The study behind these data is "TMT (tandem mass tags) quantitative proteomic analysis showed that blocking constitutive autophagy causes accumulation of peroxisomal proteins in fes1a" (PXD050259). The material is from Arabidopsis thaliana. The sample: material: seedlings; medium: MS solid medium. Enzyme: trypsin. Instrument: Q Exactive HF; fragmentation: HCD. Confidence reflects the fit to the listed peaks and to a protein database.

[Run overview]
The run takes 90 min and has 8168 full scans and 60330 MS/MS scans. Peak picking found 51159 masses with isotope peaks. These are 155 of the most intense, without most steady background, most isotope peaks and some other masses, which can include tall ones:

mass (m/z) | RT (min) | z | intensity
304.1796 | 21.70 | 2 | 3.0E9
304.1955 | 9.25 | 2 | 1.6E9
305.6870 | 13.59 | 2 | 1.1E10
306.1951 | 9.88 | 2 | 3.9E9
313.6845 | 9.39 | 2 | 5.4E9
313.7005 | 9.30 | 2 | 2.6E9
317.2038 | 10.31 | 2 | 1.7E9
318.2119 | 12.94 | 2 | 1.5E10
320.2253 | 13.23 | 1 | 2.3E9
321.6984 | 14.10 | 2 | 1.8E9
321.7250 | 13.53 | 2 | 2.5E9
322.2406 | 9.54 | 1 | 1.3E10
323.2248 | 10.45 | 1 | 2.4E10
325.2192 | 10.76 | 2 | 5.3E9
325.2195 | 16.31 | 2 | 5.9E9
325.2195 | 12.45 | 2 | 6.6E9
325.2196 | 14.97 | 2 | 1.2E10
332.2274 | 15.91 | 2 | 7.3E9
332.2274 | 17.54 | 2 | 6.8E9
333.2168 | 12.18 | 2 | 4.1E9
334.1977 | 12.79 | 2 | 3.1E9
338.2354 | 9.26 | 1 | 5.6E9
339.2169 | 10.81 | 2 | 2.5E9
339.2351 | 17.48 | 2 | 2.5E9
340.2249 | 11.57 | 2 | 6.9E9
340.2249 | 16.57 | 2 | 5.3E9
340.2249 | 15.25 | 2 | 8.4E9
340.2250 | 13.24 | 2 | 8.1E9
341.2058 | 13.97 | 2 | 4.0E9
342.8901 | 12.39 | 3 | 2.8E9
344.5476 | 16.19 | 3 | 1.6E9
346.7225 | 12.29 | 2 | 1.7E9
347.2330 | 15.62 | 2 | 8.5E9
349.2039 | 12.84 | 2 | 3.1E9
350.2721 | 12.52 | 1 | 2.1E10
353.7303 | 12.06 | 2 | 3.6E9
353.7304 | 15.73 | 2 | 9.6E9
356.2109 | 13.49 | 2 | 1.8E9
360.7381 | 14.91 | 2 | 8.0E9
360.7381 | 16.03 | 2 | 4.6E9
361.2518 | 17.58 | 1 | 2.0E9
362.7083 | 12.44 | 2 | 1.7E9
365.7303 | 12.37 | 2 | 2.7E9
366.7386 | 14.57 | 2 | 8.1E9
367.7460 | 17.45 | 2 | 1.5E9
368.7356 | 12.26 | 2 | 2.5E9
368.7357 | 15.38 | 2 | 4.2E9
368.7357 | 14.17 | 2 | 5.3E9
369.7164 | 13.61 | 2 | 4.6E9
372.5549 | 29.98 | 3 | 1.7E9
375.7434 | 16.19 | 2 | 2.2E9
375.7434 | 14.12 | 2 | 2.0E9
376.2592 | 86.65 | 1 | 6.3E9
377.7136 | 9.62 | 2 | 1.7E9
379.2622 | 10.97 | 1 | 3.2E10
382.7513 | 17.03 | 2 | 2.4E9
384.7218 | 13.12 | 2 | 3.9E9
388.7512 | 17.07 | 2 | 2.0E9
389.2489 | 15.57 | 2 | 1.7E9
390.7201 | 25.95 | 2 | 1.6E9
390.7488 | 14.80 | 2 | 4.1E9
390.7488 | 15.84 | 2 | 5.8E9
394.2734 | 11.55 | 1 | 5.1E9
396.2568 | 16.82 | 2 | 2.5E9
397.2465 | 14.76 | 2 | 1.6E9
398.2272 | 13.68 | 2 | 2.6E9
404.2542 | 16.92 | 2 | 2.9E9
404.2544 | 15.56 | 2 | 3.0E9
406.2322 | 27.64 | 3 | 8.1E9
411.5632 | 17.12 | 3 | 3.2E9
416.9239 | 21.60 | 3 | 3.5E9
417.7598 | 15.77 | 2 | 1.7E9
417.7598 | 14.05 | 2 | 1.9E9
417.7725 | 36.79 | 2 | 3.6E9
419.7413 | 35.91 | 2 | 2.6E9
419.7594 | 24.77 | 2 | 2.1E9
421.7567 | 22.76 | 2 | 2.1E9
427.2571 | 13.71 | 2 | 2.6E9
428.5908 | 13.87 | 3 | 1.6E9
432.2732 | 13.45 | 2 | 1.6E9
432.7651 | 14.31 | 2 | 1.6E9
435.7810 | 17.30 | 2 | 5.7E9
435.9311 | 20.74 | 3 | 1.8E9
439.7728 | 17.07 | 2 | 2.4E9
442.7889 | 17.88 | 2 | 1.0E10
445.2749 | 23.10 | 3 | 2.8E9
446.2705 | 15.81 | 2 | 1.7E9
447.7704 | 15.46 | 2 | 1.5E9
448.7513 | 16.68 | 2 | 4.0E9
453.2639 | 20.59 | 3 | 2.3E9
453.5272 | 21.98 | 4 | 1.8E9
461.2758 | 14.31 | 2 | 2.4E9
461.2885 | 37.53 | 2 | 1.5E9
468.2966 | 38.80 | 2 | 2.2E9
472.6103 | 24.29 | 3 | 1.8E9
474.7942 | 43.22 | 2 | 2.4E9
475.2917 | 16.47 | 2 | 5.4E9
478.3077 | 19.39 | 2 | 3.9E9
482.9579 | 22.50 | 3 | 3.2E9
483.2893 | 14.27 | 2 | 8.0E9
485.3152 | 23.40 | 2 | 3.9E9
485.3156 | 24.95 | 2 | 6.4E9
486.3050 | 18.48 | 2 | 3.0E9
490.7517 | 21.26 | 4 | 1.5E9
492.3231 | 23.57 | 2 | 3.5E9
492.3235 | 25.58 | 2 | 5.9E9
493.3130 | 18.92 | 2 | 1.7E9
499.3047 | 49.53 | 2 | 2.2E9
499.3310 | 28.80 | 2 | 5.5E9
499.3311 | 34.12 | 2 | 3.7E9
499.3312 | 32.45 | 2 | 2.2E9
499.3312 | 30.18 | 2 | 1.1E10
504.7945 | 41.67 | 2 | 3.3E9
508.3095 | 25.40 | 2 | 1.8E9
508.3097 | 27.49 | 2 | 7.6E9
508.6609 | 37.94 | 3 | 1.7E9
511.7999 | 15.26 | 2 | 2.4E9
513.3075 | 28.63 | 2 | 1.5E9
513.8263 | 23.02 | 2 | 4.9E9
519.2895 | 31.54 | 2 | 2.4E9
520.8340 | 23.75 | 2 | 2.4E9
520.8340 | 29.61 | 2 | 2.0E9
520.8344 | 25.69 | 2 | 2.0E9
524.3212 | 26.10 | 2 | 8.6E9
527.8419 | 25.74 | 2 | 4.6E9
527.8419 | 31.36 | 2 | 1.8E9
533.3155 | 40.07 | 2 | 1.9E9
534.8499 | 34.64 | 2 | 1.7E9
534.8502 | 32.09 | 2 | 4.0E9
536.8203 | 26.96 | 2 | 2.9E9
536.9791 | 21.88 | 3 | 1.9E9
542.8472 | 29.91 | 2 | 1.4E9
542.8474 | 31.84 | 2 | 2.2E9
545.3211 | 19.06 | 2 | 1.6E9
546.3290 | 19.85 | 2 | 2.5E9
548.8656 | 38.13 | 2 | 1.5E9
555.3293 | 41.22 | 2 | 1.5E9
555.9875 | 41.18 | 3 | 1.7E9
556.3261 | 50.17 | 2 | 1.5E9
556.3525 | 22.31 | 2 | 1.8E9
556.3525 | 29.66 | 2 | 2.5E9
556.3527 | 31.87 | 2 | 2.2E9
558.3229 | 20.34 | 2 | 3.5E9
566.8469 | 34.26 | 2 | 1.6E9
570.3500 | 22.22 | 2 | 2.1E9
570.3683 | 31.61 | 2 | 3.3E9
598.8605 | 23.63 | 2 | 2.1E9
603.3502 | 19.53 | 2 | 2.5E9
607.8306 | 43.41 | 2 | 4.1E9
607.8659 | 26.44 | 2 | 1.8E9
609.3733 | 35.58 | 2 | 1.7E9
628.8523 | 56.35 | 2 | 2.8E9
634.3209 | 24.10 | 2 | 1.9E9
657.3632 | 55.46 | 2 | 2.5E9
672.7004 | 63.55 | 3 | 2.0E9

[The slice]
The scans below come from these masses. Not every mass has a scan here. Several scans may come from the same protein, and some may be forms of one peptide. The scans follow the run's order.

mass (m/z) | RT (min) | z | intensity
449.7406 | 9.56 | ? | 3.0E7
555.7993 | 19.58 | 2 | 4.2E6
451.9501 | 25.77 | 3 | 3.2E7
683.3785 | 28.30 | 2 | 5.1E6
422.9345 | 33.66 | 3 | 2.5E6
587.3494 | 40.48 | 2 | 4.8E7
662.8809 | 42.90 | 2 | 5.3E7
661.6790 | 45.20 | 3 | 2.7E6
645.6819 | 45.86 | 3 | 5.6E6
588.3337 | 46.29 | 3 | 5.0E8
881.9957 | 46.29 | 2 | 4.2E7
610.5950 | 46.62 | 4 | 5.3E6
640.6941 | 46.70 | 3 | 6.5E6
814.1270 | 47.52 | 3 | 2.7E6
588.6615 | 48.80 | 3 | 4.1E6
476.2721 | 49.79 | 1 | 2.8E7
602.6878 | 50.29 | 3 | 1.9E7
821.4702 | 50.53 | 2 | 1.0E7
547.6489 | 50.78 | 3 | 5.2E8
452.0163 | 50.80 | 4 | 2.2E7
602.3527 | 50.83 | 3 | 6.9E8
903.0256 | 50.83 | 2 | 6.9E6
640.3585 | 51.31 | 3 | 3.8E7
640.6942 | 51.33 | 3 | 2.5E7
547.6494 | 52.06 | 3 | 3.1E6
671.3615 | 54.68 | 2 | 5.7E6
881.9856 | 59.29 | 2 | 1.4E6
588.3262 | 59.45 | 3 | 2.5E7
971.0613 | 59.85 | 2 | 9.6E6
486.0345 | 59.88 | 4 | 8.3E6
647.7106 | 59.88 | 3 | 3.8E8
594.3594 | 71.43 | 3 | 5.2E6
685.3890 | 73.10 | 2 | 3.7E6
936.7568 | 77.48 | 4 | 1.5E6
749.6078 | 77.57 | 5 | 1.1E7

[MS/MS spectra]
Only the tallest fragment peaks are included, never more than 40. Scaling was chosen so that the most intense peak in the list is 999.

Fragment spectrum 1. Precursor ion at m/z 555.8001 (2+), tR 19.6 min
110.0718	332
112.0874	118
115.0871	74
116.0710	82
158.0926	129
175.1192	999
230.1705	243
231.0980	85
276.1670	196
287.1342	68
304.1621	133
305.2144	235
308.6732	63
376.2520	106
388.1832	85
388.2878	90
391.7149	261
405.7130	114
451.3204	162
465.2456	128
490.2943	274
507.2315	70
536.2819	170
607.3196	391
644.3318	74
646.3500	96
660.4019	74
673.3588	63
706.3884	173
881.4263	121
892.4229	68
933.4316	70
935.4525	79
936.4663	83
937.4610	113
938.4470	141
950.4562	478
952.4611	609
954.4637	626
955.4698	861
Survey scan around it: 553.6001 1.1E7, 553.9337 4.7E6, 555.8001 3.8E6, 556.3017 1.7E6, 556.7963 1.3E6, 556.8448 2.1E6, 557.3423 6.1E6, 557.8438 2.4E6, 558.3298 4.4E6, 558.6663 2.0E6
Peaks accounted for:
y1 +R 175.1192
y2 +E 304.1621
y6 646.3500
b1 +(tmtpro)-C(cam) 465.2456
b2 +A 536.2819
b3 +A 607.3196
b4 +V 706.3884
y1-NH3 158.0926
y2-NH3 287.1342
y3-NH3 388.1832
immonium R-NH3 112.0874
tag ion 305.2144
Suggested sequence: (tmtpro)-C(cam)AAVTER, 0.99

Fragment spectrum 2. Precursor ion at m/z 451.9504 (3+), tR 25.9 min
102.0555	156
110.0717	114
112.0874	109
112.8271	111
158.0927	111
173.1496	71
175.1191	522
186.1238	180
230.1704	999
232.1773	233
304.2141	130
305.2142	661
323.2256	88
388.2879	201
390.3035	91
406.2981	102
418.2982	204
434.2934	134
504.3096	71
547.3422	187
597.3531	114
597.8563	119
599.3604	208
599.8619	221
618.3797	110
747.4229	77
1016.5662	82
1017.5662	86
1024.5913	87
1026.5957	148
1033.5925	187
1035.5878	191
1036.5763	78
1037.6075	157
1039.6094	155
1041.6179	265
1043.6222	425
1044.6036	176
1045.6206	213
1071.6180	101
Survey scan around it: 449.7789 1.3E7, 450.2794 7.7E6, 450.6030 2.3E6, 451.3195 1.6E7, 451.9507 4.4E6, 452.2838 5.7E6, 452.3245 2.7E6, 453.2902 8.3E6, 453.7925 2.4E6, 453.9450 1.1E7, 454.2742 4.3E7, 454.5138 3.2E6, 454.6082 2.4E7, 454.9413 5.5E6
Peaks accounted for: no ion series assigned
Suggested sequence: unknown

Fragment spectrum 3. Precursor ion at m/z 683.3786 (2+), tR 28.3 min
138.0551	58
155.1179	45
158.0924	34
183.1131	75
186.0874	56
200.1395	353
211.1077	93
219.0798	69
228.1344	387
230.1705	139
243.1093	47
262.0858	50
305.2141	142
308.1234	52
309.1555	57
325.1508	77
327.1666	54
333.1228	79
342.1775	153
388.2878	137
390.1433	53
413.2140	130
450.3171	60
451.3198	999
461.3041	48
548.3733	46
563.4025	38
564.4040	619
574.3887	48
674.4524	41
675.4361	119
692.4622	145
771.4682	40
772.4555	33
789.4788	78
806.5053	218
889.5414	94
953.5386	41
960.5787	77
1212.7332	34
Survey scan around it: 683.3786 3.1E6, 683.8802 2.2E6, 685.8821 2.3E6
Peaks accounted for:
y1 +K(tmtpro) 451.3198
y2 +L 564.4040
y3 +Q 692.4622
y4 +N 806.5053
y5 +M(ox) 953.5386
b2 +NL 228.1344
b3 +N 342.1775
b4 +A 413.2140
y3-H2O 674.4524
y3-NH3 675.4361
y4-NH3 789.4788
y5-CH4SO 889.5414
y6-CH4SO 960.5787
b2-NH3 211.1077
b3-NH3 325.1508
a2 200.1395
internal NA-CO 158.0924
internal NA 186.0874
internal AM(ox) 219.0798
internal NQ 243.1093
internal M(ox)N 262.0858
internal NAM(ox) 333.1228
internal M(ox)NQ 390.1433
tag ion 305.2141
Suggested sequence: NLNAM(ox)NQLK(tmtpro), 0.99

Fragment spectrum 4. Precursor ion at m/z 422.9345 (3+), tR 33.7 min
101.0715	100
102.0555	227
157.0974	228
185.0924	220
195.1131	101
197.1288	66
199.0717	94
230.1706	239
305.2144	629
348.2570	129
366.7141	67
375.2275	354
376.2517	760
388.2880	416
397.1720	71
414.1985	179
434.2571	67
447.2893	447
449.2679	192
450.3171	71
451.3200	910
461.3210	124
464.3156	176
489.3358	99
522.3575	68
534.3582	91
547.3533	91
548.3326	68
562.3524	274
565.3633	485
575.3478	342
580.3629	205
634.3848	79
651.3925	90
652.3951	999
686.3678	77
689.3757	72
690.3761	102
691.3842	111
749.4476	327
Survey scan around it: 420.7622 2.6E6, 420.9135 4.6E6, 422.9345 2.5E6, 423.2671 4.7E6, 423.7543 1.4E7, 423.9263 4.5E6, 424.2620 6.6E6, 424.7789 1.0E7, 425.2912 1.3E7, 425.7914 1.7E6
Peaks accounted for: no ion series assigned
Suggested sequence: unassigned

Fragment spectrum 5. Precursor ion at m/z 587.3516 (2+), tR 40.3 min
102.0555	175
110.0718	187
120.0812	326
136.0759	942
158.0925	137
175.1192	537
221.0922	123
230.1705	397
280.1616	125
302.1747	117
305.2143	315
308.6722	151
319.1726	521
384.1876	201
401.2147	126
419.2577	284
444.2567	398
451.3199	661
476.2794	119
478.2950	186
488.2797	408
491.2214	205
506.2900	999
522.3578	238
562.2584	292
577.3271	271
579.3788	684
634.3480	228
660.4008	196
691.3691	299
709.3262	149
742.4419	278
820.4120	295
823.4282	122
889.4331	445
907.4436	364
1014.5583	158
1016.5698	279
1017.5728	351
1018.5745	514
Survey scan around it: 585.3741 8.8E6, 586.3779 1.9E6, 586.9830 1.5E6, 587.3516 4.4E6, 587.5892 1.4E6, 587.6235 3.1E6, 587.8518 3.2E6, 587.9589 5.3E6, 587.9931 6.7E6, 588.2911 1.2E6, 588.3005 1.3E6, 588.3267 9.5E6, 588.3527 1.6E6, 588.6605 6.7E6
Peaks accounted for:
y1 +R 175.1192
y3 +PE 401.2147
b3 +(tmtpro)-LNQ 660.4008
y1-NH3 158.0925
y3-NH3 384.1876
immonium E 102.0555
tag ion 305.2143
Suggested sequence: (tmtpro)-LNQLPER, 0.85
Looks chimeric with: (tmtpro)-NGTGGESIYGAK(tmtpro) [z=3] - y1 451.3199, b2 476.2794, y2 522.3578, b3 577.3271, y3 579.3788, b4 634.3480, b5 691.3691, y4 742.4419, b6 820.4120, b7 907.4436

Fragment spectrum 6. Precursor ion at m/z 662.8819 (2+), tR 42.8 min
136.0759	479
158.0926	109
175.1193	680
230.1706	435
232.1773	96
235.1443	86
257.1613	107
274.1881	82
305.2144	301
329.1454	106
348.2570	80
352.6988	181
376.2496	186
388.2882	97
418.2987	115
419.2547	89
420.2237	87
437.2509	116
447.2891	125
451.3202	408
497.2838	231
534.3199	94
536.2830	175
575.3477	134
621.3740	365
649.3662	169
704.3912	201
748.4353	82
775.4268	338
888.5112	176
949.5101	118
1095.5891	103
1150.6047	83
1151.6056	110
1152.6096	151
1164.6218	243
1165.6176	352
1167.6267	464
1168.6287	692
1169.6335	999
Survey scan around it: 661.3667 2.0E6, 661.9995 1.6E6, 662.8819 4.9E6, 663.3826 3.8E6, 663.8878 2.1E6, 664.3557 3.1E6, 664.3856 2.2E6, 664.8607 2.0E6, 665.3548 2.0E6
Peaks accounted for:
y1 +R 175.1193
y2 +V 274.1881
y3 +Y 437.2509
y5 +AL 621.3740
y8 +AQE 949.5101
b1 +(tmtpro)-A 376.2496
b2 +A 447.2891
b3 +Q 575.3477
b4 +E 704.3912
b5 +A 775.4268
b6 +L 888.5112
y1-NH3 158.0926
y2-NH3 257.1613
y3-NH3 420.2237
a1 348.2570
internal AQE 329.1454
immonium Y 136.0759
tag ion 305.2144
Suggested sequence: (tmtpro)-AAQEALYVR, 0.99

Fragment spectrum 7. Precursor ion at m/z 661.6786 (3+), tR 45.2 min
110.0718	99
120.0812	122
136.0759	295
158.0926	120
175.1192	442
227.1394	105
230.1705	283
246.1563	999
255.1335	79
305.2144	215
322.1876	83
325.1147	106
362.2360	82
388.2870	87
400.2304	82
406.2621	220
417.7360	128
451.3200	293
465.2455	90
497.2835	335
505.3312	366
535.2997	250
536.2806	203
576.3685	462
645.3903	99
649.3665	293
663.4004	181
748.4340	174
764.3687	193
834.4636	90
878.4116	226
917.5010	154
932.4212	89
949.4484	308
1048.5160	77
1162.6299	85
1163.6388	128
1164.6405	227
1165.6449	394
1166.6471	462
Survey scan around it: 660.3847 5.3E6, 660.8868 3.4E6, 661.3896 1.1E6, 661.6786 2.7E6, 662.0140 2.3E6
Peaks accounted for:
y1 +R 175.1192
y2 +F 322.1876
y4 +NV 535.2997
y7 +GGD 764.3687
y8 +N 878.4116
y9 +A 949.4484
y10 +V 1048.5160
b1 +(tmtpro)-T 406.2621
b2 +V 505.3312
b3 +A 576.3685
b4 +S 663.4004
b6 +NG 834.4636
y1-NH3 158.0926
y9-NH3 932.4212
b4-H2O 645.3903
b7-H2O 917.5010
immonium F 120.0812
tag ion 305.2144
Suggested sequence: (tmtpro)-TVASNGTVANGGDNVFR, 0.99

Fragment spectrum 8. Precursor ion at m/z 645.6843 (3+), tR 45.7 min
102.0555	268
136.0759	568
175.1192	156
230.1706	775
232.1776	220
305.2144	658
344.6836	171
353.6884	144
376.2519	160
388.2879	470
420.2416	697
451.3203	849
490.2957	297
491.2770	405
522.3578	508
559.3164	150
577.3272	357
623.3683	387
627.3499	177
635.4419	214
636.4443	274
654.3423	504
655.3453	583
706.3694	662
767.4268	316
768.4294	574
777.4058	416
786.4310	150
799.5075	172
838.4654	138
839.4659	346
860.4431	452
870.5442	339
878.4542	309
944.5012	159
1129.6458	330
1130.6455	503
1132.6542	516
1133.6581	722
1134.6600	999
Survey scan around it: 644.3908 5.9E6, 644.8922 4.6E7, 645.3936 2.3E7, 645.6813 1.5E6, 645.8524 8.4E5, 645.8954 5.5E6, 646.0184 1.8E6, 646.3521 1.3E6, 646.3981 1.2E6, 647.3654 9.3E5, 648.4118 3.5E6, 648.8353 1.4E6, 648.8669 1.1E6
Peaks accounted for:
y3 +K(tmtpro)GD 623.3683
y4 +Y 786.4310
y6 +GT 944.5012
b1 +(tmtpro)-A 376.2519
b2 +N 490.2957
b3 +S 577.3272
b4 +E 706.3694
b5 +A 777.4058
b6 +T 878.4542
b3-H2O 559.3164
b6-H2O 860.4431
immonium E 102.0555
immonium Y 136.0759
tag ion 305.2144
Suggested sequence: (tmtpro)-ANSEATLGTYK(tmtpro)GD, 0.99

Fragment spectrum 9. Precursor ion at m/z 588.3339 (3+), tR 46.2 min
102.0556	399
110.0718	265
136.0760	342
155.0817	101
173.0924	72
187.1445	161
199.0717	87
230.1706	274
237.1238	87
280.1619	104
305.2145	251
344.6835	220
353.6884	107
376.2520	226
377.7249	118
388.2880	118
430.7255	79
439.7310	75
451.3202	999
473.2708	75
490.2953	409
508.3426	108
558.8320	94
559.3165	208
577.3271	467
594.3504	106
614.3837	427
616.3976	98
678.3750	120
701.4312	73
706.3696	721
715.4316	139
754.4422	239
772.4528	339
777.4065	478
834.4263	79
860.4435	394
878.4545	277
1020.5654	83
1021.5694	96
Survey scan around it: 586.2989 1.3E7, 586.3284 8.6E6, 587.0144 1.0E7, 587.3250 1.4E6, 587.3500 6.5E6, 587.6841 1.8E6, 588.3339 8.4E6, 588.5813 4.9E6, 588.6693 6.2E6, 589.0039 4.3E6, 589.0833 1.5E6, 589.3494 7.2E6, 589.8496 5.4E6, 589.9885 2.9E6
Compared with scan 8, this peptide measures about 172.05 Da lighter. Recurring here: scan 8's b1, b2, b3, b4, b5 and b6. Moved by the same mass: scan 8's y3 to 451.3202 (y1 here), y4 to 614.3837 (y2 here), y6 to 772.4528 (y4 here).
Peaks accounted for:
y1 +K(tmtpro) 451.3202
y2 +Y 614.3837
y3 +T 715.4316
y4 +G 772.4528
b1 +(tmtpro)-A 376.2520
b2 +N 490.2953
b3 +S 577.3271
b4 +E 706.3696
b5 +A 777.4065
b6 +T 878.4545
y4-H2O 754.4422
y4-H2O^2 377.7249
b2-NH3 473.2708
b3-H2O 559.3165
b6-H2O 860.4435
a4 678.3750
internal AT-H2O 155.0817
internal AT 173.0924
immonium E 102.0556
immonium Y 136.0760
tag ion 305.2145
Suggested sequence: (tmtpro)-ANSEATLGTYK(tmtpro), 0.99

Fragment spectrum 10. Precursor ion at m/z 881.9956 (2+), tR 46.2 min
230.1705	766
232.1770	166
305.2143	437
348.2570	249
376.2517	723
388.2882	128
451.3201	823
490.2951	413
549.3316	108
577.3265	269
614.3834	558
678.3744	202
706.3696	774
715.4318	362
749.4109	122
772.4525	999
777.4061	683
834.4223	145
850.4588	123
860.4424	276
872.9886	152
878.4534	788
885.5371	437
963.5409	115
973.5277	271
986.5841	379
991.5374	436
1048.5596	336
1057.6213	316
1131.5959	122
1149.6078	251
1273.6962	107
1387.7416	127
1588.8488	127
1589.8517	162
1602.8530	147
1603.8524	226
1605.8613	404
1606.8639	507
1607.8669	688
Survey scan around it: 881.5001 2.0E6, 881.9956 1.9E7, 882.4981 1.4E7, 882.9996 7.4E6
Same neutral mass as scan 9, in a different charge state and at about the same time. Recurring here: scan 9's b3, b4, b5, b6, y1, y2, y3 and y4.
Peaks accounted for:
y1 +K(tmtpro) 451.3201
y2 +Y 614.3834
y3 +T 715.4318
y4 +G 772.4525
y5 +L 885.5371
y6 +T 986.5841
y7 +A 1057.6213
y9 +SE 1273.6962
y10 +N 1387.7416
b1 +(tmtpro)-A 376.2517
b2 +N 490.2951
b3 +S 577.3265
b4 +E 706.3696
b5 +A 777.4061
b6 +T 878.4534
b7 +L 991.5374
b8 +G 1048.5596
b9 +T 1149.6078
b6-H2O 860.4424
b7-H2O 973.5277
b9-H2O 1131.5959
a1 348.2570
a3 549.3316
a4 678.3744
a5 749.4109
a6 850.4588
a7 963.5409
prec-H2O^2 872.9886
tag ion 305.2143
Suggested sequence: (tmtpro)-ANSEATLGTYK(tmtpro), 0.99

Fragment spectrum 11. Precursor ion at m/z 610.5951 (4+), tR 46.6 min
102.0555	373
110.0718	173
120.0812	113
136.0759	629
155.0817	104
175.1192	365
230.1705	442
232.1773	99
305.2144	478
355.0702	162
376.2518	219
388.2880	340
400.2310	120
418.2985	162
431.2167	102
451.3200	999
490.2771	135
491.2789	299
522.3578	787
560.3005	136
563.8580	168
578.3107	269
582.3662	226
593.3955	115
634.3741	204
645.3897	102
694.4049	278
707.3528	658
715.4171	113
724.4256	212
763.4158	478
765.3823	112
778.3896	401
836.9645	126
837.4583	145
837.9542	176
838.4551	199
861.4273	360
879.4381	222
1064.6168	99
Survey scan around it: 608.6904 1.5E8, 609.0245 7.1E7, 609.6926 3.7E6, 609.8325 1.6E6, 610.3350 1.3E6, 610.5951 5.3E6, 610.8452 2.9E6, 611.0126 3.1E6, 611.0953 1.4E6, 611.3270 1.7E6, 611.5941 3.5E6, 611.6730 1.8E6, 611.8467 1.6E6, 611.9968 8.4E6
Peaks accounted for:
y1 +K(tmtpro) 451.3200
y2 +A 522.3578
y4 +GD 694.4049
y5^2 +K(tmtpro) 563.8580
y6^2 +Y 645.3897
y8^2 +GT 724.4256
b1 +(tmtpro)-A 376.2518
b2 +N(deam) 491.2789
b3 +S 578.3107
b4 +E 707.3528
b5 +A 778.3896
b6 +T 879.4381
y8-H2O^2 715.4171
b3-H2O 560.3005
b6-H2O 861.4273
immonium E 102.0555
immonium Y 136.0759
tag ion 305.2144
Suggested sequence: (tmtpro)-AN(deam)SEATLGTYK(tmtpro)GDAK(tmtpro), 0.99

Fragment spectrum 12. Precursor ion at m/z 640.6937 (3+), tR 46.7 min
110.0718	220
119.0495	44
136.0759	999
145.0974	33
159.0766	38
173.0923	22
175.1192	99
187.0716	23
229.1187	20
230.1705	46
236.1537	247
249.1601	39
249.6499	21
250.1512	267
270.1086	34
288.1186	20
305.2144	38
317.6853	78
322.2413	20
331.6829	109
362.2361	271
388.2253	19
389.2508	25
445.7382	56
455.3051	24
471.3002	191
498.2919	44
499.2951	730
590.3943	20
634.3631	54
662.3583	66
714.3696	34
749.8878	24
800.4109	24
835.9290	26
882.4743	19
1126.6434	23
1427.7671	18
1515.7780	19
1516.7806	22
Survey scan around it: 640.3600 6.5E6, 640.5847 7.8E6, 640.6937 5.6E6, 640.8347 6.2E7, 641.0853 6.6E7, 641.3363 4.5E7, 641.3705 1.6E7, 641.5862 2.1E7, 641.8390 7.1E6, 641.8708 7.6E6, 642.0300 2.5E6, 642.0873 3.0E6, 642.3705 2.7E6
Peaks accounted for:
y1 +R 175.1192
b6-H2O^2 471.3002
prec-H2O^3 634.3631
tag ion 305.2144
Suggested sequence: (tmtpro)-RLASINVENVETNR picked at isotope +1, 0.55; else (tmtpro)-VSDFGLAK(tmtpro)MMGR, 0.05
Another sequence also explains some of the peaks.

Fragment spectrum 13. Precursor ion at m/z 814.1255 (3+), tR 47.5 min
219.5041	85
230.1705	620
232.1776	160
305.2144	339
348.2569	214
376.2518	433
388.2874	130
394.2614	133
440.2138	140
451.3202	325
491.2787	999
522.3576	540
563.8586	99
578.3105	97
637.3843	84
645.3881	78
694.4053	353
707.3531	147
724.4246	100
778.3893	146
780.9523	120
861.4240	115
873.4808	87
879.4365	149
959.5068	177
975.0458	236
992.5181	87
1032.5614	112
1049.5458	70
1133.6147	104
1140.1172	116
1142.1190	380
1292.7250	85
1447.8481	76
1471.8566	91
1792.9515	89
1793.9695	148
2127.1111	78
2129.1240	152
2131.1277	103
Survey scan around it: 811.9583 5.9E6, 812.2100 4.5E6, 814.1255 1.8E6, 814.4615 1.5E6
Peaks accounted for:
y1 +K(tmtpro) 451.3202
y2 +A 522.3576
y3 +D 637.3843
y4 +G 694.4053
y5^2 +K(tmtpro) 563.8586
y6^2 +Y 645.3881
y8 +GT 1447.8481
y8^2 724.4246
y13^2 975.0458
y14^2 +N(deam) 1032.5614
b1 +(tmtpro)-A 376.2518
b2 +N(deam) 491.2787
b3 +S 578.3105
b4 +E 707.3531
b5 +A 778.3893
b6 +T 879.4365
b7 +L 992.5181
b8 +G 1049.5458
b11^2 +TYK(tmtpro) 873.4808
b13^2 +GD 959.5068
b6-H2O 861.4240
a1 348.2569
tag ion 305.2144
Suggested sequence: (tmtpro)-AN(deam)SEATLGTYK(tmtpro)GDAK(tmtpro) picked at isotope +1, 0.90

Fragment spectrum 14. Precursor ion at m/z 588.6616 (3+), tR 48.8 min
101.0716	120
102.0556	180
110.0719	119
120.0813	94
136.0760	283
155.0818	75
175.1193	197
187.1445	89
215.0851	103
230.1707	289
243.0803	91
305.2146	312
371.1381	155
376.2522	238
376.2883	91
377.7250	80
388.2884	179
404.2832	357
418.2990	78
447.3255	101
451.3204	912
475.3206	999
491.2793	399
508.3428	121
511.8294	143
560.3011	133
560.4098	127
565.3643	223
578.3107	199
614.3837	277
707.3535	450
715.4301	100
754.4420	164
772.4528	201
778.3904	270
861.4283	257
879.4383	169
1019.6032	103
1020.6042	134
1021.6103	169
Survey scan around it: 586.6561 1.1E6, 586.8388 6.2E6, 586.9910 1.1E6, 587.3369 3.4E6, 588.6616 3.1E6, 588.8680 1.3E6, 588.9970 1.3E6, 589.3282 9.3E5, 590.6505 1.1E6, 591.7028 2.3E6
Compared with scan 9, this peptide measures about 0.98 Da heavier. Recurring here: that scan's b1, y1, y2, y3 and y4. Moved by the same mass: scan 9's b2 to 491.2793, b3 to 578.3107, b4 to 707.3535, b5 to 778.3904, b6 to 879.4383.
Peaks accounted for:
y1 +K(tmtpro) 451.3204
y2 +Y 614.3837
y3 +T 715.4301
y4 +G 772.4528
b1 +(tmtpro)-A 376.2522
b2 +N(deam) 491.2793
b3 +S 578.3107
b4 +E 707.3535
b5 +A 778.3904
b6 +T 879.4383
y4-H2O 754.4420
y4-H2O^2 377.7250
b3-H2O 560.3011
b6-H2O 861.4283
immonium E 102.0556
immonium Y 136.0760
tag ion 305.2146
Suggested sequence: (tmtpro)-AN(deam)SEATLGTYK(tmtpro), 0.99

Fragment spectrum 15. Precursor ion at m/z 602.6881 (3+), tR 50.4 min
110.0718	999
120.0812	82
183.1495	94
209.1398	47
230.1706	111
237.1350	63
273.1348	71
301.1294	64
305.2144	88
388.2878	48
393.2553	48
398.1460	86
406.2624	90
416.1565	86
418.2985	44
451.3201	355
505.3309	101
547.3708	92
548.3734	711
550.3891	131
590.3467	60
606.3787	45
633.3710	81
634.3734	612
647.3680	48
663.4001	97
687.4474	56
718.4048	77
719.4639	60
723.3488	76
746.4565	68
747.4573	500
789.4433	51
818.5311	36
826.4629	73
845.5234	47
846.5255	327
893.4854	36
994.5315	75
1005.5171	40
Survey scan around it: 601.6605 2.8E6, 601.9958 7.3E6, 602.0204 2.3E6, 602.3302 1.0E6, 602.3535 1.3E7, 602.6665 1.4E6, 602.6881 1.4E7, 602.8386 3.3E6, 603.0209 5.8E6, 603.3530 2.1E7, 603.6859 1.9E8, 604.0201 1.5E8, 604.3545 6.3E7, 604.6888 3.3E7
Peaks accounted for:
y1 +K(tmtpro) 451.3201
y2 +V 550.3891
y3 +H 687.4474
b1 +(tmtpro)-L 418.2985
b3 +GD 590.3467
b4 +G 647.3680
b5 +A 718.4048
b6 +A 789.4433
b8 +ES 1005.5171
immonium H 110.0718
tag ion 305.2144
Suggested sequence: (tmtpro)-LGDGAAESLHVK(tmtpro) picked at isotope +1, 0.99

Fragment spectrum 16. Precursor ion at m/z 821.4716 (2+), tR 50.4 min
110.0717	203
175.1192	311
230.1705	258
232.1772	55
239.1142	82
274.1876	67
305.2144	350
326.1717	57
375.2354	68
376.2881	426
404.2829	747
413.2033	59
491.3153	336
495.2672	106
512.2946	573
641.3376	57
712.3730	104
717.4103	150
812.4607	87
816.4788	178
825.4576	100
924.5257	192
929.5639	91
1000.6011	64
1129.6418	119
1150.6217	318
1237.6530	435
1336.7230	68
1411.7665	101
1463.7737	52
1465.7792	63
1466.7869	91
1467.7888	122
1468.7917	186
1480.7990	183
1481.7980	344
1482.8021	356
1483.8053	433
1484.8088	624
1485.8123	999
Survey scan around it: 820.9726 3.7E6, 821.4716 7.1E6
Peaks accounted for:
y1 +R 175.1192
y2 +V 274.1876
y3 +T 375.2354
y4 +H 512.2946
y5 +E 641.3376
y6 +A 712.3730
y7 +I 825.4576
y8 +V 924.5257
y10 +PE 1150.6217
y11 +S 1237.6530
b1 +(tmtpro)-V 404.2829
b2 +S 491.3153
b4 +PE 717.4103
b5 +V 816.4788
b6 +I 929.5639
b7 +A 1000.6011
b8 +E 1129.6418
y4-NH3 495.2672
a1 376.2881
prec-NH3^2 812.4607
internal HT 239.1142
internal PEV 326.1717
internal SPEV 413.2033
immonium H 110.0717
tag ion 305.2144
Suggested sequence: (tmtpro)-VSPEVIAEHTVR picked at isotope +1, 0.99

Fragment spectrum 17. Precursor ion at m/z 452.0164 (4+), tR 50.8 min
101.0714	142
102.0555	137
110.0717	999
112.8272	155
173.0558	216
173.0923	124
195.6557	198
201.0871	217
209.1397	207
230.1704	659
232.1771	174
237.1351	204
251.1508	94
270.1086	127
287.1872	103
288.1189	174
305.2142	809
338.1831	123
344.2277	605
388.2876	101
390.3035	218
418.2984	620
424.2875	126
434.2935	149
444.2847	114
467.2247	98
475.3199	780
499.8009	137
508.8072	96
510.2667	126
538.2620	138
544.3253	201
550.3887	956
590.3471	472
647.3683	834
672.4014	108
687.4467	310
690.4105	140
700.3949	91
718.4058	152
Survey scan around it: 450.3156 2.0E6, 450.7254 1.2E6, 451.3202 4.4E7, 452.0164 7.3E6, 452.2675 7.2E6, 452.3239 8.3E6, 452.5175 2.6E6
Peaks accounted for:
y2 +VK(tmtpro) 550.3887
y3 +H 687.4467
y3^2 344.2277
y5^2 +SL 444.2847
y6^2 +E 508.8072
y7^2 +A 544.3253
b1 +(tmtpro)-L 418.2984
b2 +G 475.3199
b3 +D 590.3471
b4 +G 647.3683
b5 +A 718.4058
y1-NH3 434.2935
y6-H2O^2 499.8009
b5-H2O 700.3949
a1 390.3035
a5 690.4105
internal GD 173.0558
internal AE-CO 173.0923
internal AE 201.0871
internal HV-CO 209.1397
internal HV 237.1351
internal LH 251.1508
internal AES-H2O 270.1086
internal AES 288.1189
internal SLH 338.1831
internal ESLH 467.2247
immonium E 102.0555
immonium H 110.0717
tag ion 305.2142
Suggested sequence: (tmtpro)-LGDGAAESLHVK(tmtpro), 0.99

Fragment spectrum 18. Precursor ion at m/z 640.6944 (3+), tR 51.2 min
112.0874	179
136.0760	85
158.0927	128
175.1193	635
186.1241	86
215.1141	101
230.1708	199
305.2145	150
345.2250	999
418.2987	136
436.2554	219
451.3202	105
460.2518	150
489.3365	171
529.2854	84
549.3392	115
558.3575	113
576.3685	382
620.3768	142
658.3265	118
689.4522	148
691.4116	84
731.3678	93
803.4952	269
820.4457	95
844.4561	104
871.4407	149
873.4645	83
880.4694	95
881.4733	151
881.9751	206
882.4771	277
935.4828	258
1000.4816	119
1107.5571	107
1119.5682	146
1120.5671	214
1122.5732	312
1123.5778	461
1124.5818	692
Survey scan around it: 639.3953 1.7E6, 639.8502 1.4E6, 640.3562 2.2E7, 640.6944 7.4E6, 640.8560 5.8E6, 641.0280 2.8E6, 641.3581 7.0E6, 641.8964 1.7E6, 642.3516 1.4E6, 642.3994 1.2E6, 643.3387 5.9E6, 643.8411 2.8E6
Peaks accounted for:
y1 +R 175.1193
b1 +(tmtpro)-L 418.2987
b2 +A 489.3365
b3 +S 576.3685
b4 +I 689.4522
b5 +N 803.4952
y1-NH3 158.0927
y4-NH3 529.2854
y5-NH3 658.3265
y7-NH3 871.4407
y8-NH3 1000.4816
b3-H2O 558.3575
immonium R-NH3 112.0874
tag ion 305.2145
Suggested sequence: (tmtpro)-LASINVENVETNRR picked at isotope +1, 0.90

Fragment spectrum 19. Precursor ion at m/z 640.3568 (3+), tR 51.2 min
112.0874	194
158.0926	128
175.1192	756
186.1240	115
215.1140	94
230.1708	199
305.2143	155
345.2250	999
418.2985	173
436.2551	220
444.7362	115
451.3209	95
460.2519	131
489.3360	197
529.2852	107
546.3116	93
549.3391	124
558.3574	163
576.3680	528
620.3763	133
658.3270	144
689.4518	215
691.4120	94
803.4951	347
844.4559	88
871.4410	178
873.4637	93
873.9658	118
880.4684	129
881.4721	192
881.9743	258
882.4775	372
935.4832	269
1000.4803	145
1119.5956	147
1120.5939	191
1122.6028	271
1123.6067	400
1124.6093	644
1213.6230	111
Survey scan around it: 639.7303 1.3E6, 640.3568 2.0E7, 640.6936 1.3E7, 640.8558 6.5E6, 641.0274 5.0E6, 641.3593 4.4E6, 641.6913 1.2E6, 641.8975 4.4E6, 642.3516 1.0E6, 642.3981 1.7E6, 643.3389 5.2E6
Peaks accounted for:
y1 +R 175.1192
y4 +TNR 546.3116
y7^2 +NVE 444.7362
b1 +(tmtpro)-L 418.2985
b2 +A 489.3360
b3 +S 576.3680
b4 +I 689.4518
b5 +N 803.4951
y1-NH3 158.0926
y4-NH3 529.2852
y5-NH3 658.3270
y7-NH3 871.4410
y8-NH3 1000.4803
b3-H2O 558.3574
immonium R-NH3 112.0874
tag ion 305.2143
Suggested sequence: (tmtpro)-LASINVENVETNRR, 0.99

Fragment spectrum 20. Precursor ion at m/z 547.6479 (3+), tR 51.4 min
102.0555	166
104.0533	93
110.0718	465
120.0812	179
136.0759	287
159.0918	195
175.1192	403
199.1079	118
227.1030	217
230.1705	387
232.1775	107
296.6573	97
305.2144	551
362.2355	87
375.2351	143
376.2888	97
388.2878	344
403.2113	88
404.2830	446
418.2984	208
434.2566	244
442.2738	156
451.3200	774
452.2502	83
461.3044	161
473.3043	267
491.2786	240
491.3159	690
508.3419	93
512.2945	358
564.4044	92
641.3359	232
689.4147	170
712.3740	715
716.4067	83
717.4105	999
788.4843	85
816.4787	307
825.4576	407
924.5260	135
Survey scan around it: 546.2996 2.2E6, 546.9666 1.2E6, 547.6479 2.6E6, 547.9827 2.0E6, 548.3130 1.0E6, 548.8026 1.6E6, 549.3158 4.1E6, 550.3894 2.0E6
Peaks accounted for:
y1 +R 175.1192
y3 +TV 375.2351
y4 +H 512.2945
y5 +E 641.3359
y6 +A 712.3740
y7 +I 825.4576
y8 +V 924.5260
b1 +(tmtpro)-V 404.2830
b2 +S 491.3159
b4 +PE 717.4105
b5 +V 816.4787
b2-H2O 473.3043
a1 376.2888
a4 689.4147
a5 788.4843
internal PE-CO 199.1079
internal PE 227.1030
immonium E 102.0555
immonium H 110.0718
tag ion 305.2144
Suggested sequence: (tmtpro)-VSPEVIAEHTVR, 0.99

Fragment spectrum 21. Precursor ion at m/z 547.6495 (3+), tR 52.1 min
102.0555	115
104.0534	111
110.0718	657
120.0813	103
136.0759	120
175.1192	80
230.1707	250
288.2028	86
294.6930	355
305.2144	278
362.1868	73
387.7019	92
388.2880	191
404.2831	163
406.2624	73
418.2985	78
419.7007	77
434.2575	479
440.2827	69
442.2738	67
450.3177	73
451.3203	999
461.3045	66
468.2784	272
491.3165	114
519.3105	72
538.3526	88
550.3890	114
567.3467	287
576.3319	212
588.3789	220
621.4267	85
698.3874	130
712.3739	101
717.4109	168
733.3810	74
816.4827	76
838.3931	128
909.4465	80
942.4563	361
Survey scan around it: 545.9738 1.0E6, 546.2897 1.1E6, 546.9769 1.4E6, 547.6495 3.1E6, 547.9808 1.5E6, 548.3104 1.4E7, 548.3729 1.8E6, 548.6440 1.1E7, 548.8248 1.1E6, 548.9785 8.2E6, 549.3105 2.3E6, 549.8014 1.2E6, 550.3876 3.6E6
Same precursor as scan 20. Shared peaks include scan 20's b1, b2, b4, b5, y1 and y6.
Peaks accounted for:
y1 +R 175.1192
y6 712.3739
b1 +(tmtpro)-V 404.2831
b2 +S 491.3165
b4 +PE 717.4109
b5 +V 816.4827
immonium E 102.0555
immonium H 110.0718
tag ion 305.2144
Suggested sequence: (tmtpro)-VSPEVIAEHTVR, 0.99

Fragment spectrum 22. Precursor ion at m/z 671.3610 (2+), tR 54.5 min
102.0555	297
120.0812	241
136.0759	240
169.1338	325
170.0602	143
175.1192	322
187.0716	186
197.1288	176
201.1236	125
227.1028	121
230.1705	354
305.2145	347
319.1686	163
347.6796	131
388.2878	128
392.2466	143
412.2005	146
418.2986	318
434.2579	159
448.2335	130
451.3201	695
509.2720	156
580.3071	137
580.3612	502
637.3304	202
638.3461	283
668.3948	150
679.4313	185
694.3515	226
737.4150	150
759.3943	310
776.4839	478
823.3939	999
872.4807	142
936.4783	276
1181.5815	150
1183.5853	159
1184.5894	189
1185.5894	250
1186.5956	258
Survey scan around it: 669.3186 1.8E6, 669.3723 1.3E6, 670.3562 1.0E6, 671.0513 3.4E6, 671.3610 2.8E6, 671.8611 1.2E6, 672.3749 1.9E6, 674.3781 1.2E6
Peaks accounted for:
y1 +R 175.1192
y3 +LC(cam) 448.2335
b1 +(tmtpro)-S 392.2466
b3 +LY 668.3948
immonium E 102.0555
immonium Y 136.0759
tag ion 305.2145
Suggested sequence: (tmtpro)-SLYPELC(cam)R, 0.90
Looks chimeric with: (tmtpro)-GM(ox)AGGEIVVTPVEK(tmtpro) [z=3] - y1 451.3201, b2 509.2720, b3 580.3071, y2 580.3612, b4 637.3304, y3 679.4313, b5 694.3515, y4 776.4839, b6 823.3939, b7 936.4783

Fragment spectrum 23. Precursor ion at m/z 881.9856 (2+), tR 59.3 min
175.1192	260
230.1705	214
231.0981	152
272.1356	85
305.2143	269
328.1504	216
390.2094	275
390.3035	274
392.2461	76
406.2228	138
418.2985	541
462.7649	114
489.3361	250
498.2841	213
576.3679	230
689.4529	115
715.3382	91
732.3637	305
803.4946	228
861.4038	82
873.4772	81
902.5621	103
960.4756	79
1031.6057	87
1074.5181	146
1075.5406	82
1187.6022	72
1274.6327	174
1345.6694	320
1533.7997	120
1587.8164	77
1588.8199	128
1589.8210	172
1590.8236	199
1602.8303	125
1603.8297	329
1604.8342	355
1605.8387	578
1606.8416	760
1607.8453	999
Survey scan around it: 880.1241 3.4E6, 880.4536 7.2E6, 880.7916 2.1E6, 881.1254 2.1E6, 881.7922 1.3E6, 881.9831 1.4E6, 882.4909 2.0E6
Against scan 19, this peptide measures about 156.09 Da lighter. Shared peaks include that scan's b1, b2, b3, b4, b5 and y1. Moved by the same mass: that scan's y4 to 390.2094 (y3 here).
Peaks accounted for:
y1 +R 175.1192
y3 +TN 390.2094
y6 +NVE 732.3637
y7 +E 861.4038
y8 +V 960.4756
y9 +N 1074.5181
y10 +I 1187.6022
y11 +S 1274.6327
y12 +A 1345.6694
b1 +(tmtpro)-L 418.2985
b2 +A 489.3361
b3 +S 576.3679
b4 +I 689.4529
b5 +N 803.4946
b6 +V 902.5621
b7 +E 1031.6057
y2-NH3 272.1356
y6-NH3 715.3382
a1 390.3035
prec-NH3^2 873.4772
internal ET 231.0981
tag ion 305.2143
Suggested sequence: (tmtpro)-LASINVENVETNR, 0.99

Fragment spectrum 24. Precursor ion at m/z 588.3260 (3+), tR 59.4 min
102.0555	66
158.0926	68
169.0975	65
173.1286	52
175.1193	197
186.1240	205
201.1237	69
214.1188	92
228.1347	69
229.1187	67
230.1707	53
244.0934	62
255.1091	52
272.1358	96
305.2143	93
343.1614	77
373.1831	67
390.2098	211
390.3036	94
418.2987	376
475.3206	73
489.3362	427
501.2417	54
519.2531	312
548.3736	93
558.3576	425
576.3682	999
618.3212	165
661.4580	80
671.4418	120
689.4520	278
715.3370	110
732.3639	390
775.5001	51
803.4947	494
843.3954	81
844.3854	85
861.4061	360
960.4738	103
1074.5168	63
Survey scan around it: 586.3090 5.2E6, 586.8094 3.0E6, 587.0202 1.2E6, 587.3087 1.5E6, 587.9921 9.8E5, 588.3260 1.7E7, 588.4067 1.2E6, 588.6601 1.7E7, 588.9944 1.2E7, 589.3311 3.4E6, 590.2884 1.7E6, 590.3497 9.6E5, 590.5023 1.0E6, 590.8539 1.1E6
The same neutral mass as scan 23, in a different charge state and at about the same time. Shared peaks include scan 23's b4, b5, y1, y3, y6, y7, y8 and y9.
Peaks accounted for:
y1 +R 175.1193
y3 +TN 390.2098
y4 +E 519.2531
y5 +V 618.3212
y6 +N 732.3639
y7 +E 861.4061
y8 +V 960.4738
y9 +N 1074.5168
b1 +(tmtpro)-L 418.2987
b2 +A 489.3362
b3 +S 576.3682
b4 +I 689.4520
b5 +N 803.4947
y1-NH3 158.0926
y2-NH3 272.1358
y3-NH3 373.1831
y4-H2O 501.2417
y6-NH3 715.3370
y7-H2O 843.3954
y7-NH3 844.3854
b3-H2O 558.3576
b4-H2O 671.4418
a1 390.3036
a3 548.3736
a4 661.4580
a5 775.5001
internal SI-CO 173.1286
internal NV-CO 186.1240
internal SI 201.1237
internal NV 214.1188
internal IN 228.1347
internal VE 229.1187
internal EN 244.0934
internal NVE 343.1614
immonium E 102.0555
tag ion 305.2143
Suggested sequence: (tmtpro)-LASINVENVETNR, 0.99

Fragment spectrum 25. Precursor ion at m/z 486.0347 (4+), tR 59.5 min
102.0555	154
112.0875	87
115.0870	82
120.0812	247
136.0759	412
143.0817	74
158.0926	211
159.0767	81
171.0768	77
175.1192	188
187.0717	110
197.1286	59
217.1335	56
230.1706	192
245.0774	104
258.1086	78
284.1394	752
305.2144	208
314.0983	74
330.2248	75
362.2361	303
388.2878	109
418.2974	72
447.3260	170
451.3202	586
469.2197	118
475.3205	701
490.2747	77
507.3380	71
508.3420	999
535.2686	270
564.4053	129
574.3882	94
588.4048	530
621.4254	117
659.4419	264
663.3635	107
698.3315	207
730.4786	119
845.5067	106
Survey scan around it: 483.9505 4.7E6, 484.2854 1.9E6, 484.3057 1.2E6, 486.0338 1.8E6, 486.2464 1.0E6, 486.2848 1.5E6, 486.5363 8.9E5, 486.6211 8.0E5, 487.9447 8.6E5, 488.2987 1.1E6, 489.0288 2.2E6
Peaks accounted for:
y1 +K(tmtpro) 451.3202
y2 +G 508.3420
y3 +I 621.4254
b1 +(tmtpro)-G 362.2361
b2 +I 475.3205
b3 +L 588.4048
b4 +A 659.4419
b5 +A 730.4786
b6 +D 845.5067
a2 447.3260
internal AA-CO 115.0870
internal AA 143.0817
internal TG 159.0767
internal AD 187.0717
internal DE 245.0774
internal AAD 258.1086
immonium E 102.0555
tag ion 305.2144
Suggested sequence: (tmtpro)-GILAADESTGTIGK(tmtpro), 0.99

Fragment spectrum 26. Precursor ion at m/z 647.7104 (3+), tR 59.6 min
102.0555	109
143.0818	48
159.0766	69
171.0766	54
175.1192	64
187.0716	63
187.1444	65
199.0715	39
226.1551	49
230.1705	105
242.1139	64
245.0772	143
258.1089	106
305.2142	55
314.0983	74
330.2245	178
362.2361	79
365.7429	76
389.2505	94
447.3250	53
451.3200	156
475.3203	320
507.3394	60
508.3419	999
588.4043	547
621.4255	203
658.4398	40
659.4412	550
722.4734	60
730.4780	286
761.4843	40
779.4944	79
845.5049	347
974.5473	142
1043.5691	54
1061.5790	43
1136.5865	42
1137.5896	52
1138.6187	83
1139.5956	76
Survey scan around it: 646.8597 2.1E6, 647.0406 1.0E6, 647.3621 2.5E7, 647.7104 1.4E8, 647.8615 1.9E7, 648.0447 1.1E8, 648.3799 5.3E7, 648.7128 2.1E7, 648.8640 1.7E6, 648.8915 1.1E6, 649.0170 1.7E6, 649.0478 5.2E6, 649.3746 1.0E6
The same neutral mass as scan 25, at another charge and at about the same time. Recurring here: scan 25's b2, b3, b4, b5, b6, y1, y2 and y3.
Peaks accounted for:
y1 +K(tmtpro) 451.3200
y2 +G 508.3419
y3 +I 621.4255
y4 +T 722.4734
y5 +G 779.4944
b1 +(tmtpro)-G 362.2361
b2 +I 475.3203
b3 +L 588.4043
b4 +A 659.4412
b5 +A 730.4780
b6 +D 845.5049
b7 +E 974.5473
b8 +S 1061.5790
y5-H2O 761.4843
b8-H2O 1043.5691
a2 447.3250
internal AA 143.0818
internal TG 159.0766
internal AD 187.0716
internal DE 245.0772
internal AAD 258.1089
immonium E 102.0555
tag ion 305.2142
Suggested sequence: (tmtpro)-GILAADESTGTIGK(tmtpro), 0.99

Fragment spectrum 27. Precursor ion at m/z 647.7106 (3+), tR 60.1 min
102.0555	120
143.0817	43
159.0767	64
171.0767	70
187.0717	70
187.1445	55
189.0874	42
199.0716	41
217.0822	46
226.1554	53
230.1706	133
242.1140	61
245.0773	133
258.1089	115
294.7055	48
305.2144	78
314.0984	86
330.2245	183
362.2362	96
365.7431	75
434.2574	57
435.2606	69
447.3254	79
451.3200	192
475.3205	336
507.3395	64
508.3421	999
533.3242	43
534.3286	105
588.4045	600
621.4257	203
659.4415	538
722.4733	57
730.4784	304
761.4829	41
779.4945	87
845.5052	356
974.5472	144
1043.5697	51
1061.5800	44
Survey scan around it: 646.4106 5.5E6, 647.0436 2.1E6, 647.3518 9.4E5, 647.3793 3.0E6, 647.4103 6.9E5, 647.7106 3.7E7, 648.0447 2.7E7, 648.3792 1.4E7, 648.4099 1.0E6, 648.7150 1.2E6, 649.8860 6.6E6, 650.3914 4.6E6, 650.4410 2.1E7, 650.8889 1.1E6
The same neutral mass as scan 25, at another charge. Recurring here: that scan's b2, b3, b4, b5, b6, y1, y2 and y3.
Peaks accounted for:
y1 +K(tmtpro) 451.3200
y2 +G 508.3421
y3 +I 621.4257
y4 +T 722.4733
y5 +G 779.4945
b1 +(tmtpro)-G 362.2362
b2 +I 475.3205
b3 +L 588.4045
b4 +A 659.4415
b5 +A 730.4784
b6 +D 845.5052
b7 +E 974.5472
b8 +S 1061.5800
y5-H2O 761.4829
b8-H2O 1043.5697
a2 447.3254
internal AA 143.0817
internal TG 159.0767
internal ST-H2O 171.0767
internal AD 187.0717
internal ST 189.0874
internal ES-H2O 199.0716
internal ES 217.0822
internal DE 245.0773
internal AAD 258.1089
immonium E 102.0555
tag ion 305.2144
Suggested sequence: (tmtpro)-GILAADESTGTIGK(tmtpro), 0.99

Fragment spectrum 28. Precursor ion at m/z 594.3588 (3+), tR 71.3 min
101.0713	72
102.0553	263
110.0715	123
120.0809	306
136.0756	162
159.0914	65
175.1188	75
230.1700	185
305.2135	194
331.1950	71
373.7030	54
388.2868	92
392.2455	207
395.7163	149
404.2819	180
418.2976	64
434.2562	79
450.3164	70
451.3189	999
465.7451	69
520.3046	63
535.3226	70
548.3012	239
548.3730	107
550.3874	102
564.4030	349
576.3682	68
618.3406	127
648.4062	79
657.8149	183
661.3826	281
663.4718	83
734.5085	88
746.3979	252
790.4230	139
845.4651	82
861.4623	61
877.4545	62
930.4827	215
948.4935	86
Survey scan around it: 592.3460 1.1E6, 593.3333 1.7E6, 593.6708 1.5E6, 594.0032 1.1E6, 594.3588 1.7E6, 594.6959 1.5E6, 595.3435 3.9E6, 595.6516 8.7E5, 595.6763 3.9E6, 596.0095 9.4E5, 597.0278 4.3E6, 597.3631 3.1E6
Peaks accounted for:
y1 +K(tmtpro) 451.3189
y2 +L 564.4030
y3 +V 663.4718
y4 +A 734.5085
b1 +(tmtpro)-E 434.2562
b2 +N 548.3012
b3 +L 661.3826
b4 +E 790.4230
b5 +A 861.4623
b6 +S 948.4935
b6-H2O 930.4827
a2 520.3046
immonium E 102.0553
tag ion 305.2135
Suggested sequence: (tmtpro)-ENLEASVAVLK(tmtpro), 0.99

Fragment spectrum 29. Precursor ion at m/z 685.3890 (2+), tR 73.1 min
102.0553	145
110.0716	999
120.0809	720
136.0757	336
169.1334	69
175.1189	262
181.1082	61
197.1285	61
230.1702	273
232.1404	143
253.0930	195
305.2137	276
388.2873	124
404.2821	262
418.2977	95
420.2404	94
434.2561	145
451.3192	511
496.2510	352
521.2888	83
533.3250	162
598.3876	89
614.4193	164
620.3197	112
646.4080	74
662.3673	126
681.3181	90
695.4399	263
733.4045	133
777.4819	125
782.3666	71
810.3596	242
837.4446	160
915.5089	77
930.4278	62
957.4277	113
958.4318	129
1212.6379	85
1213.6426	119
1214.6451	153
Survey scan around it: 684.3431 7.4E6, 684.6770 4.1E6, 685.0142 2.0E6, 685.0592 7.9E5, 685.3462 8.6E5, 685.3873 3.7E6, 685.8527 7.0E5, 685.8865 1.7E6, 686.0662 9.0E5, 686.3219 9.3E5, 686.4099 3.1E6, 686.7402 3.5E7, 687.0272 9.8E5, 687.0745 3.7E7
Peaks accounted for:
y1 +R 175.1189
y4 +SYA 496.2510
y7 +LID 837.4446
b1 +(tmtpro)-I 418.2977
b2 +D 533.3250
b3 +L 646.4080
immonium Y 136.0757
tag ion 305.2137
Suggested sequence: (tmtpro)-IDLIDSYAR, 0.98

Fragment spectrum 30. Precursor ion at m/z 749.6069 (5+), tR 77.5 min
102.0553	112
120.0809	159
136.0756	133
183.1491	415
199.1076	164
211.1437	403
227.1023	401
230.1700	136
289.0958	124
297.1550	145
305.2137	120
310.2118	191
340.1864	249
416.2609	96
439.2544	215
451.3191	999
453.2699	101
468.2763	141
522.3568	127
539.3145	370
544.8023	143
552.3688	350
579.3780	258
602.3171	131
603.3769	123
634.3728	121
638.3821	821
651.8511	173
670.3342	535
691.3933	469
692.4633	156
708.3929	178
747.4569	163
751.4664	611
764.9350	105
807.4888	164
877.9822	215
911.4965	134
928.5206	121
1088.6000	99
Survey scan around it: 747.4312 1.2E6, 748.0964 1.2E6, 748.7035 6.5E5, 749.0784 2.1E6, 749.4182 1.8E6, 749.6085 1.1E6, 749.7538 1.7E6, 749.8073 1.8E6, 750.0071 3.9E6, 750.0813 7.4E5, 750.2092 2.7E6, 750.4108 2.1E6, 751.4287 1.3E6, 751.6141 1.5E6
Peaks accounted for:
y1 +K(tmtpro) 451.3191
y2 +Q 579.3780
y3 +I 692.4633
y4 +D 807.4888
y7 +GSH 1088.6000
y7^2 544.8023
y8^2 +D 602.3171
y9^2 +V 651.8511
y10^2 +L 708.3929
y11^2 +I 764.9350
y13^2 +PE 877.9822
b1 +(tmtpro)-Y 468.2763
b2 +A 539.3145
b3 +V 638.3821
b4 +I 751.4664
b5 +C(cam) 911.4965
internal PI-CO 183.1491
internal EP-CO 199.1076
internal PI 211.1437
internal EP 227.1023
internal C(cam)Q 289.0958
internal LVP 310.2118
internal PEI 340.1864
internal PIVE 439.2544
internal PEIL 453.2699
immonium E 102.0553
immonium Y 136.0756
tag ion 305.2137
Suggested sequence: (tmtpro)-YAVIC(cam)QENGLVPIVEPEILVDGSHDIQK(tmtpro), 0.99

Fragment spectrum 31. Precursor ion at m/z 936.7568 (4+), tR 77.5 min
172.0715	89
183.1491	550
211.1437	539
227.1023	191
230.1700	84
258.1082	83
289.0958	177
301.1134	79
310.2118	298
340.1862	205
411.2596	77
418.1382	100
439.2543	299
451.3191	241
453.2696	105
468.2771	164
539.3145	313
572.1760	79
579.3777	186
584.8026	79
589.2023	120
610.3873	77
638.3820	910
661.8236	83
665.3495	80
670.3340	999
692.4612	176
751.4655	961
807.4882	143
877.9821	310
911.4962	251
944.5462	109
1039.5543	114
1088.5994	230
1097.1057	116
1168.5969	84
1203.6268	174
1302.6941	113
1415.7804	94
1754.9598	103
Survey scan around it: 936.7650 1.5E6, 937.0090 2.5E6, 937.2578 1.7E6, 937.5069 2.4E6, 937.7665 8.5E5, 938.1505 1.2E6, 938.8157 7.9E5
Same neutral mass as scan 30, in a different charge state and at about the same time. The peaks in common include that scan's b4, b5, y1, y2, y3, y4, y7 and y13^2.
Peaks accounted for:
y1 +K(tmtpro) 451.3191
y2 +Q 579.3777
y3 +I 692.4612
y4 +D 807.4882
y5 +H 944.5462
y7 +GS 1088.5994
y8 +D 1203.6268
y9 +V 1302.6941
y10 +L 1415.7804
y13 +PEI 1754.9598
y13^2 877.9821
y17^2 1097.1057
b1 +(tmtpro)-Y 468.2771
b2 +A 539.3145
b3 +V 638.3820
b4 +I 751.4655
b5 +C(cam) 911.4962
b6 +Q 1039.5543
b7 +E 1168.5969
a3 610.3873
internal NG 172.0715
internal PI-CO 183.1491
internal PI 211.1437
internal EP 227.1023
internal QE 258.1082
internal C(cam)Q 289.0958
internal ENG 301.1134
internal LVP 310.2118
internal PEI 340.1862
internal C(cam)QE 418.1382
internal PIVE 439.2543
internal PEIL 453.2696
internal PIVEPE 665.3495
Suggested sequence: (tmtpro)-YAVIC(cam)QENGLVPIVEPEILVDGSHDIQK(tmtpro), 0.99

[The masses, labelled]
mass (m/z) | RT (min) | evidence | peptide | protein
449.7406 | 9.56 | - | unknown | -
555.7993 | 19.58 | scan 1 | (tmtpro)-C(cam)AAVTER | FBA8 (or a close relative)
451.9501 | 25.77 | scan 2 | unknown | -
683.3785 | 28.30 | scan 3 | NLNAM(ox)NQLK(tmtpro) | FBA8 (or a close relative)
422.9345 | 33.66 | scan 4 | unknown | -
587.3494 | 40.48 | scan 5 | (tmtpro)-LNQLPER | hypothetical protein (A0A5S9WTB6)
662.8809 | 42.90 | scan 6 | (tmtpro)-AAQEALYVR | FBA8
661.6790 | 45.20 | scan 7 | (tmtpro)-TVASNGTVANGGDNVFR | F15H11.2
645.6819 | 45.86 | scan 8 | (tmtpro)-ANSEATLGTYK(tmtpro)GD | FBA8
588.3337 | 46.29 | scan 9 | (tmtpro)-ANSEATLGTYK(tmtpro) | FBA8
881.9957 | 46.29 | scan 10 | (tmtpro)-ANSEATLGTYK(tmtpro) | FBA8
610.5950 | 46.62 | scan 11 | (tmtpro)-AN(deam)SEATLGTYK(tmtpro)GDAK(tmtpro) | FBA8
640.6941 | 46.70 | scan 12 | (tmtpro)-RLASINVENVETNR picked at isotope +1 (uncertain) | FBA8, if the peptide is right
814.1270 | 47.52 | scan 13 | (tmtpro)-AN(deam)SEATLGTYK(tmtpro)GDAK(tmtpro) picked at isotope +1 | FBA8
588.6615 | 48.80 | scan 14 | (tmtpro)-AN(deam)SEATLGTYK(tmtpro) | FBA8
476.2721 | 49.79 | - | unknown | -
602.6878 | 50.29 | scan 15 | (tmtpro)-LGDGAAESLHVK(tmtpro) picked at isotope +1 | FBA8
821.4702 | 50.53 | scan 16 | (tmtpro)-VSPEVIAEHTVR picked at isotope +1 | FBA8
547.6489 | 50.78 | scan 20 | (tmtpro)-VSPEVIAEHTVR | FBA8
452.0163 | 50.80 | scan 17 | (tmtpro)-LGDGAAESLHVK(tmtpro) | FBA8
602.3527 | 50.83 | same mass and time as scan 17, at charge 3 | (tmtpro)-LGDGAAESLHVK(tmtpro) | FBA8
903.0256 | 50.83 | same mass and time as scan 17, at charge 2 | (tmtpro)-LGDGAAESLHVK(tmtpro) | FBA8
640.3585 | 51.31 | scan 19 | (tmtpro)-LASINVENVETNRR | FBA8
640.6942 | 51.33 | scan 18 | (tmtpro)-LASINVENVETNRR picked at isotope +1 | FBA8
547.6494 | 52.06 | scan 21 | (tmtpro)-VSPEVIAEHTVR | FBA8
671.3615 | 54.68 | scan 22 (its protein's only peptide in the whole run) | (tmtpro)-SLYPELC(cam)R | ECI3 (rests on one peptide)
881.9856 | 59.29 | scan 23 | (tmtpro)-LASINVENVETNR | FBA8
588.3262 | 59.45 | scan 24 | (tmtpro)-LASINVENVETNR | FBA8
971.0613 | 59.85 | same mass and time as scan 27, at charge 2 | (tmtpro)-GILAADESTGTIGK(tmtpro) | FBA8 (or a close relative)
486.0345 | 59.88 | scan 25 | (tmtpro)-GILAADESTGTIGK(tmtpro) | FBA8 (or a close relative)
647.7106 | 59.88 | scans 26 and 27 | (tmtpro)-GILAADESTGTIGK(tmtpro) | FBA8 (or a close relative)
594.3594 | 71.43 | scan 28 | (tmtpro)-ENLEASVAVLK(tmtpro) | F15H11.2
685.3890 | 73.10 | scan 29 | (tmtpro)-IDLIDSYAR | hypothetical protein (A0A5S9WTB6)
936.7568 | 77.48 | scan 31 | (tmtpro)-YAVIC(cam)QENGLVPIVEPEILVDGSHDIQK(tmtpro) | FBA8 (or a close relative)
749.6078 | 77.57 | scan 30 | (tmtpro)-YAVIC(cam)QENGLVPIVEPEILVDGSHDIQK(tmtpro) | FBA8 (or a close relative)

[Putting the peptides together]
- Scans 1, 3, 6, 8, 9, 10, 11, 13, 14, 15, 16, 17, 18, 19, 20, 21, 23, 24, 25, 26, 27, 30 and 31: 12 peptides of Fructose-bisphosphate aldolase 8, cytosolic (FBA8, Q9LF98). These scans cover residues 25-38, 40-53, 169-203, 238-249, 277-285, 317-325 and 328-354 of its 358 residues. 4 of the peptides could also come from a close relative. Scan 12 may belong here too.
- Scans 5 and 29: 2 peptides of hypothetical protein (AN1_LOCUS5446, A0A5S9WTB6). These scans cover residues 408-414 and 490-498 of its 560 residues.
- Scans 7 and 28: 2 peptides of At1g70770 (F15H11.2, Q9S791). These scans cover residues 48-64 and 474-484 of its 610 residues.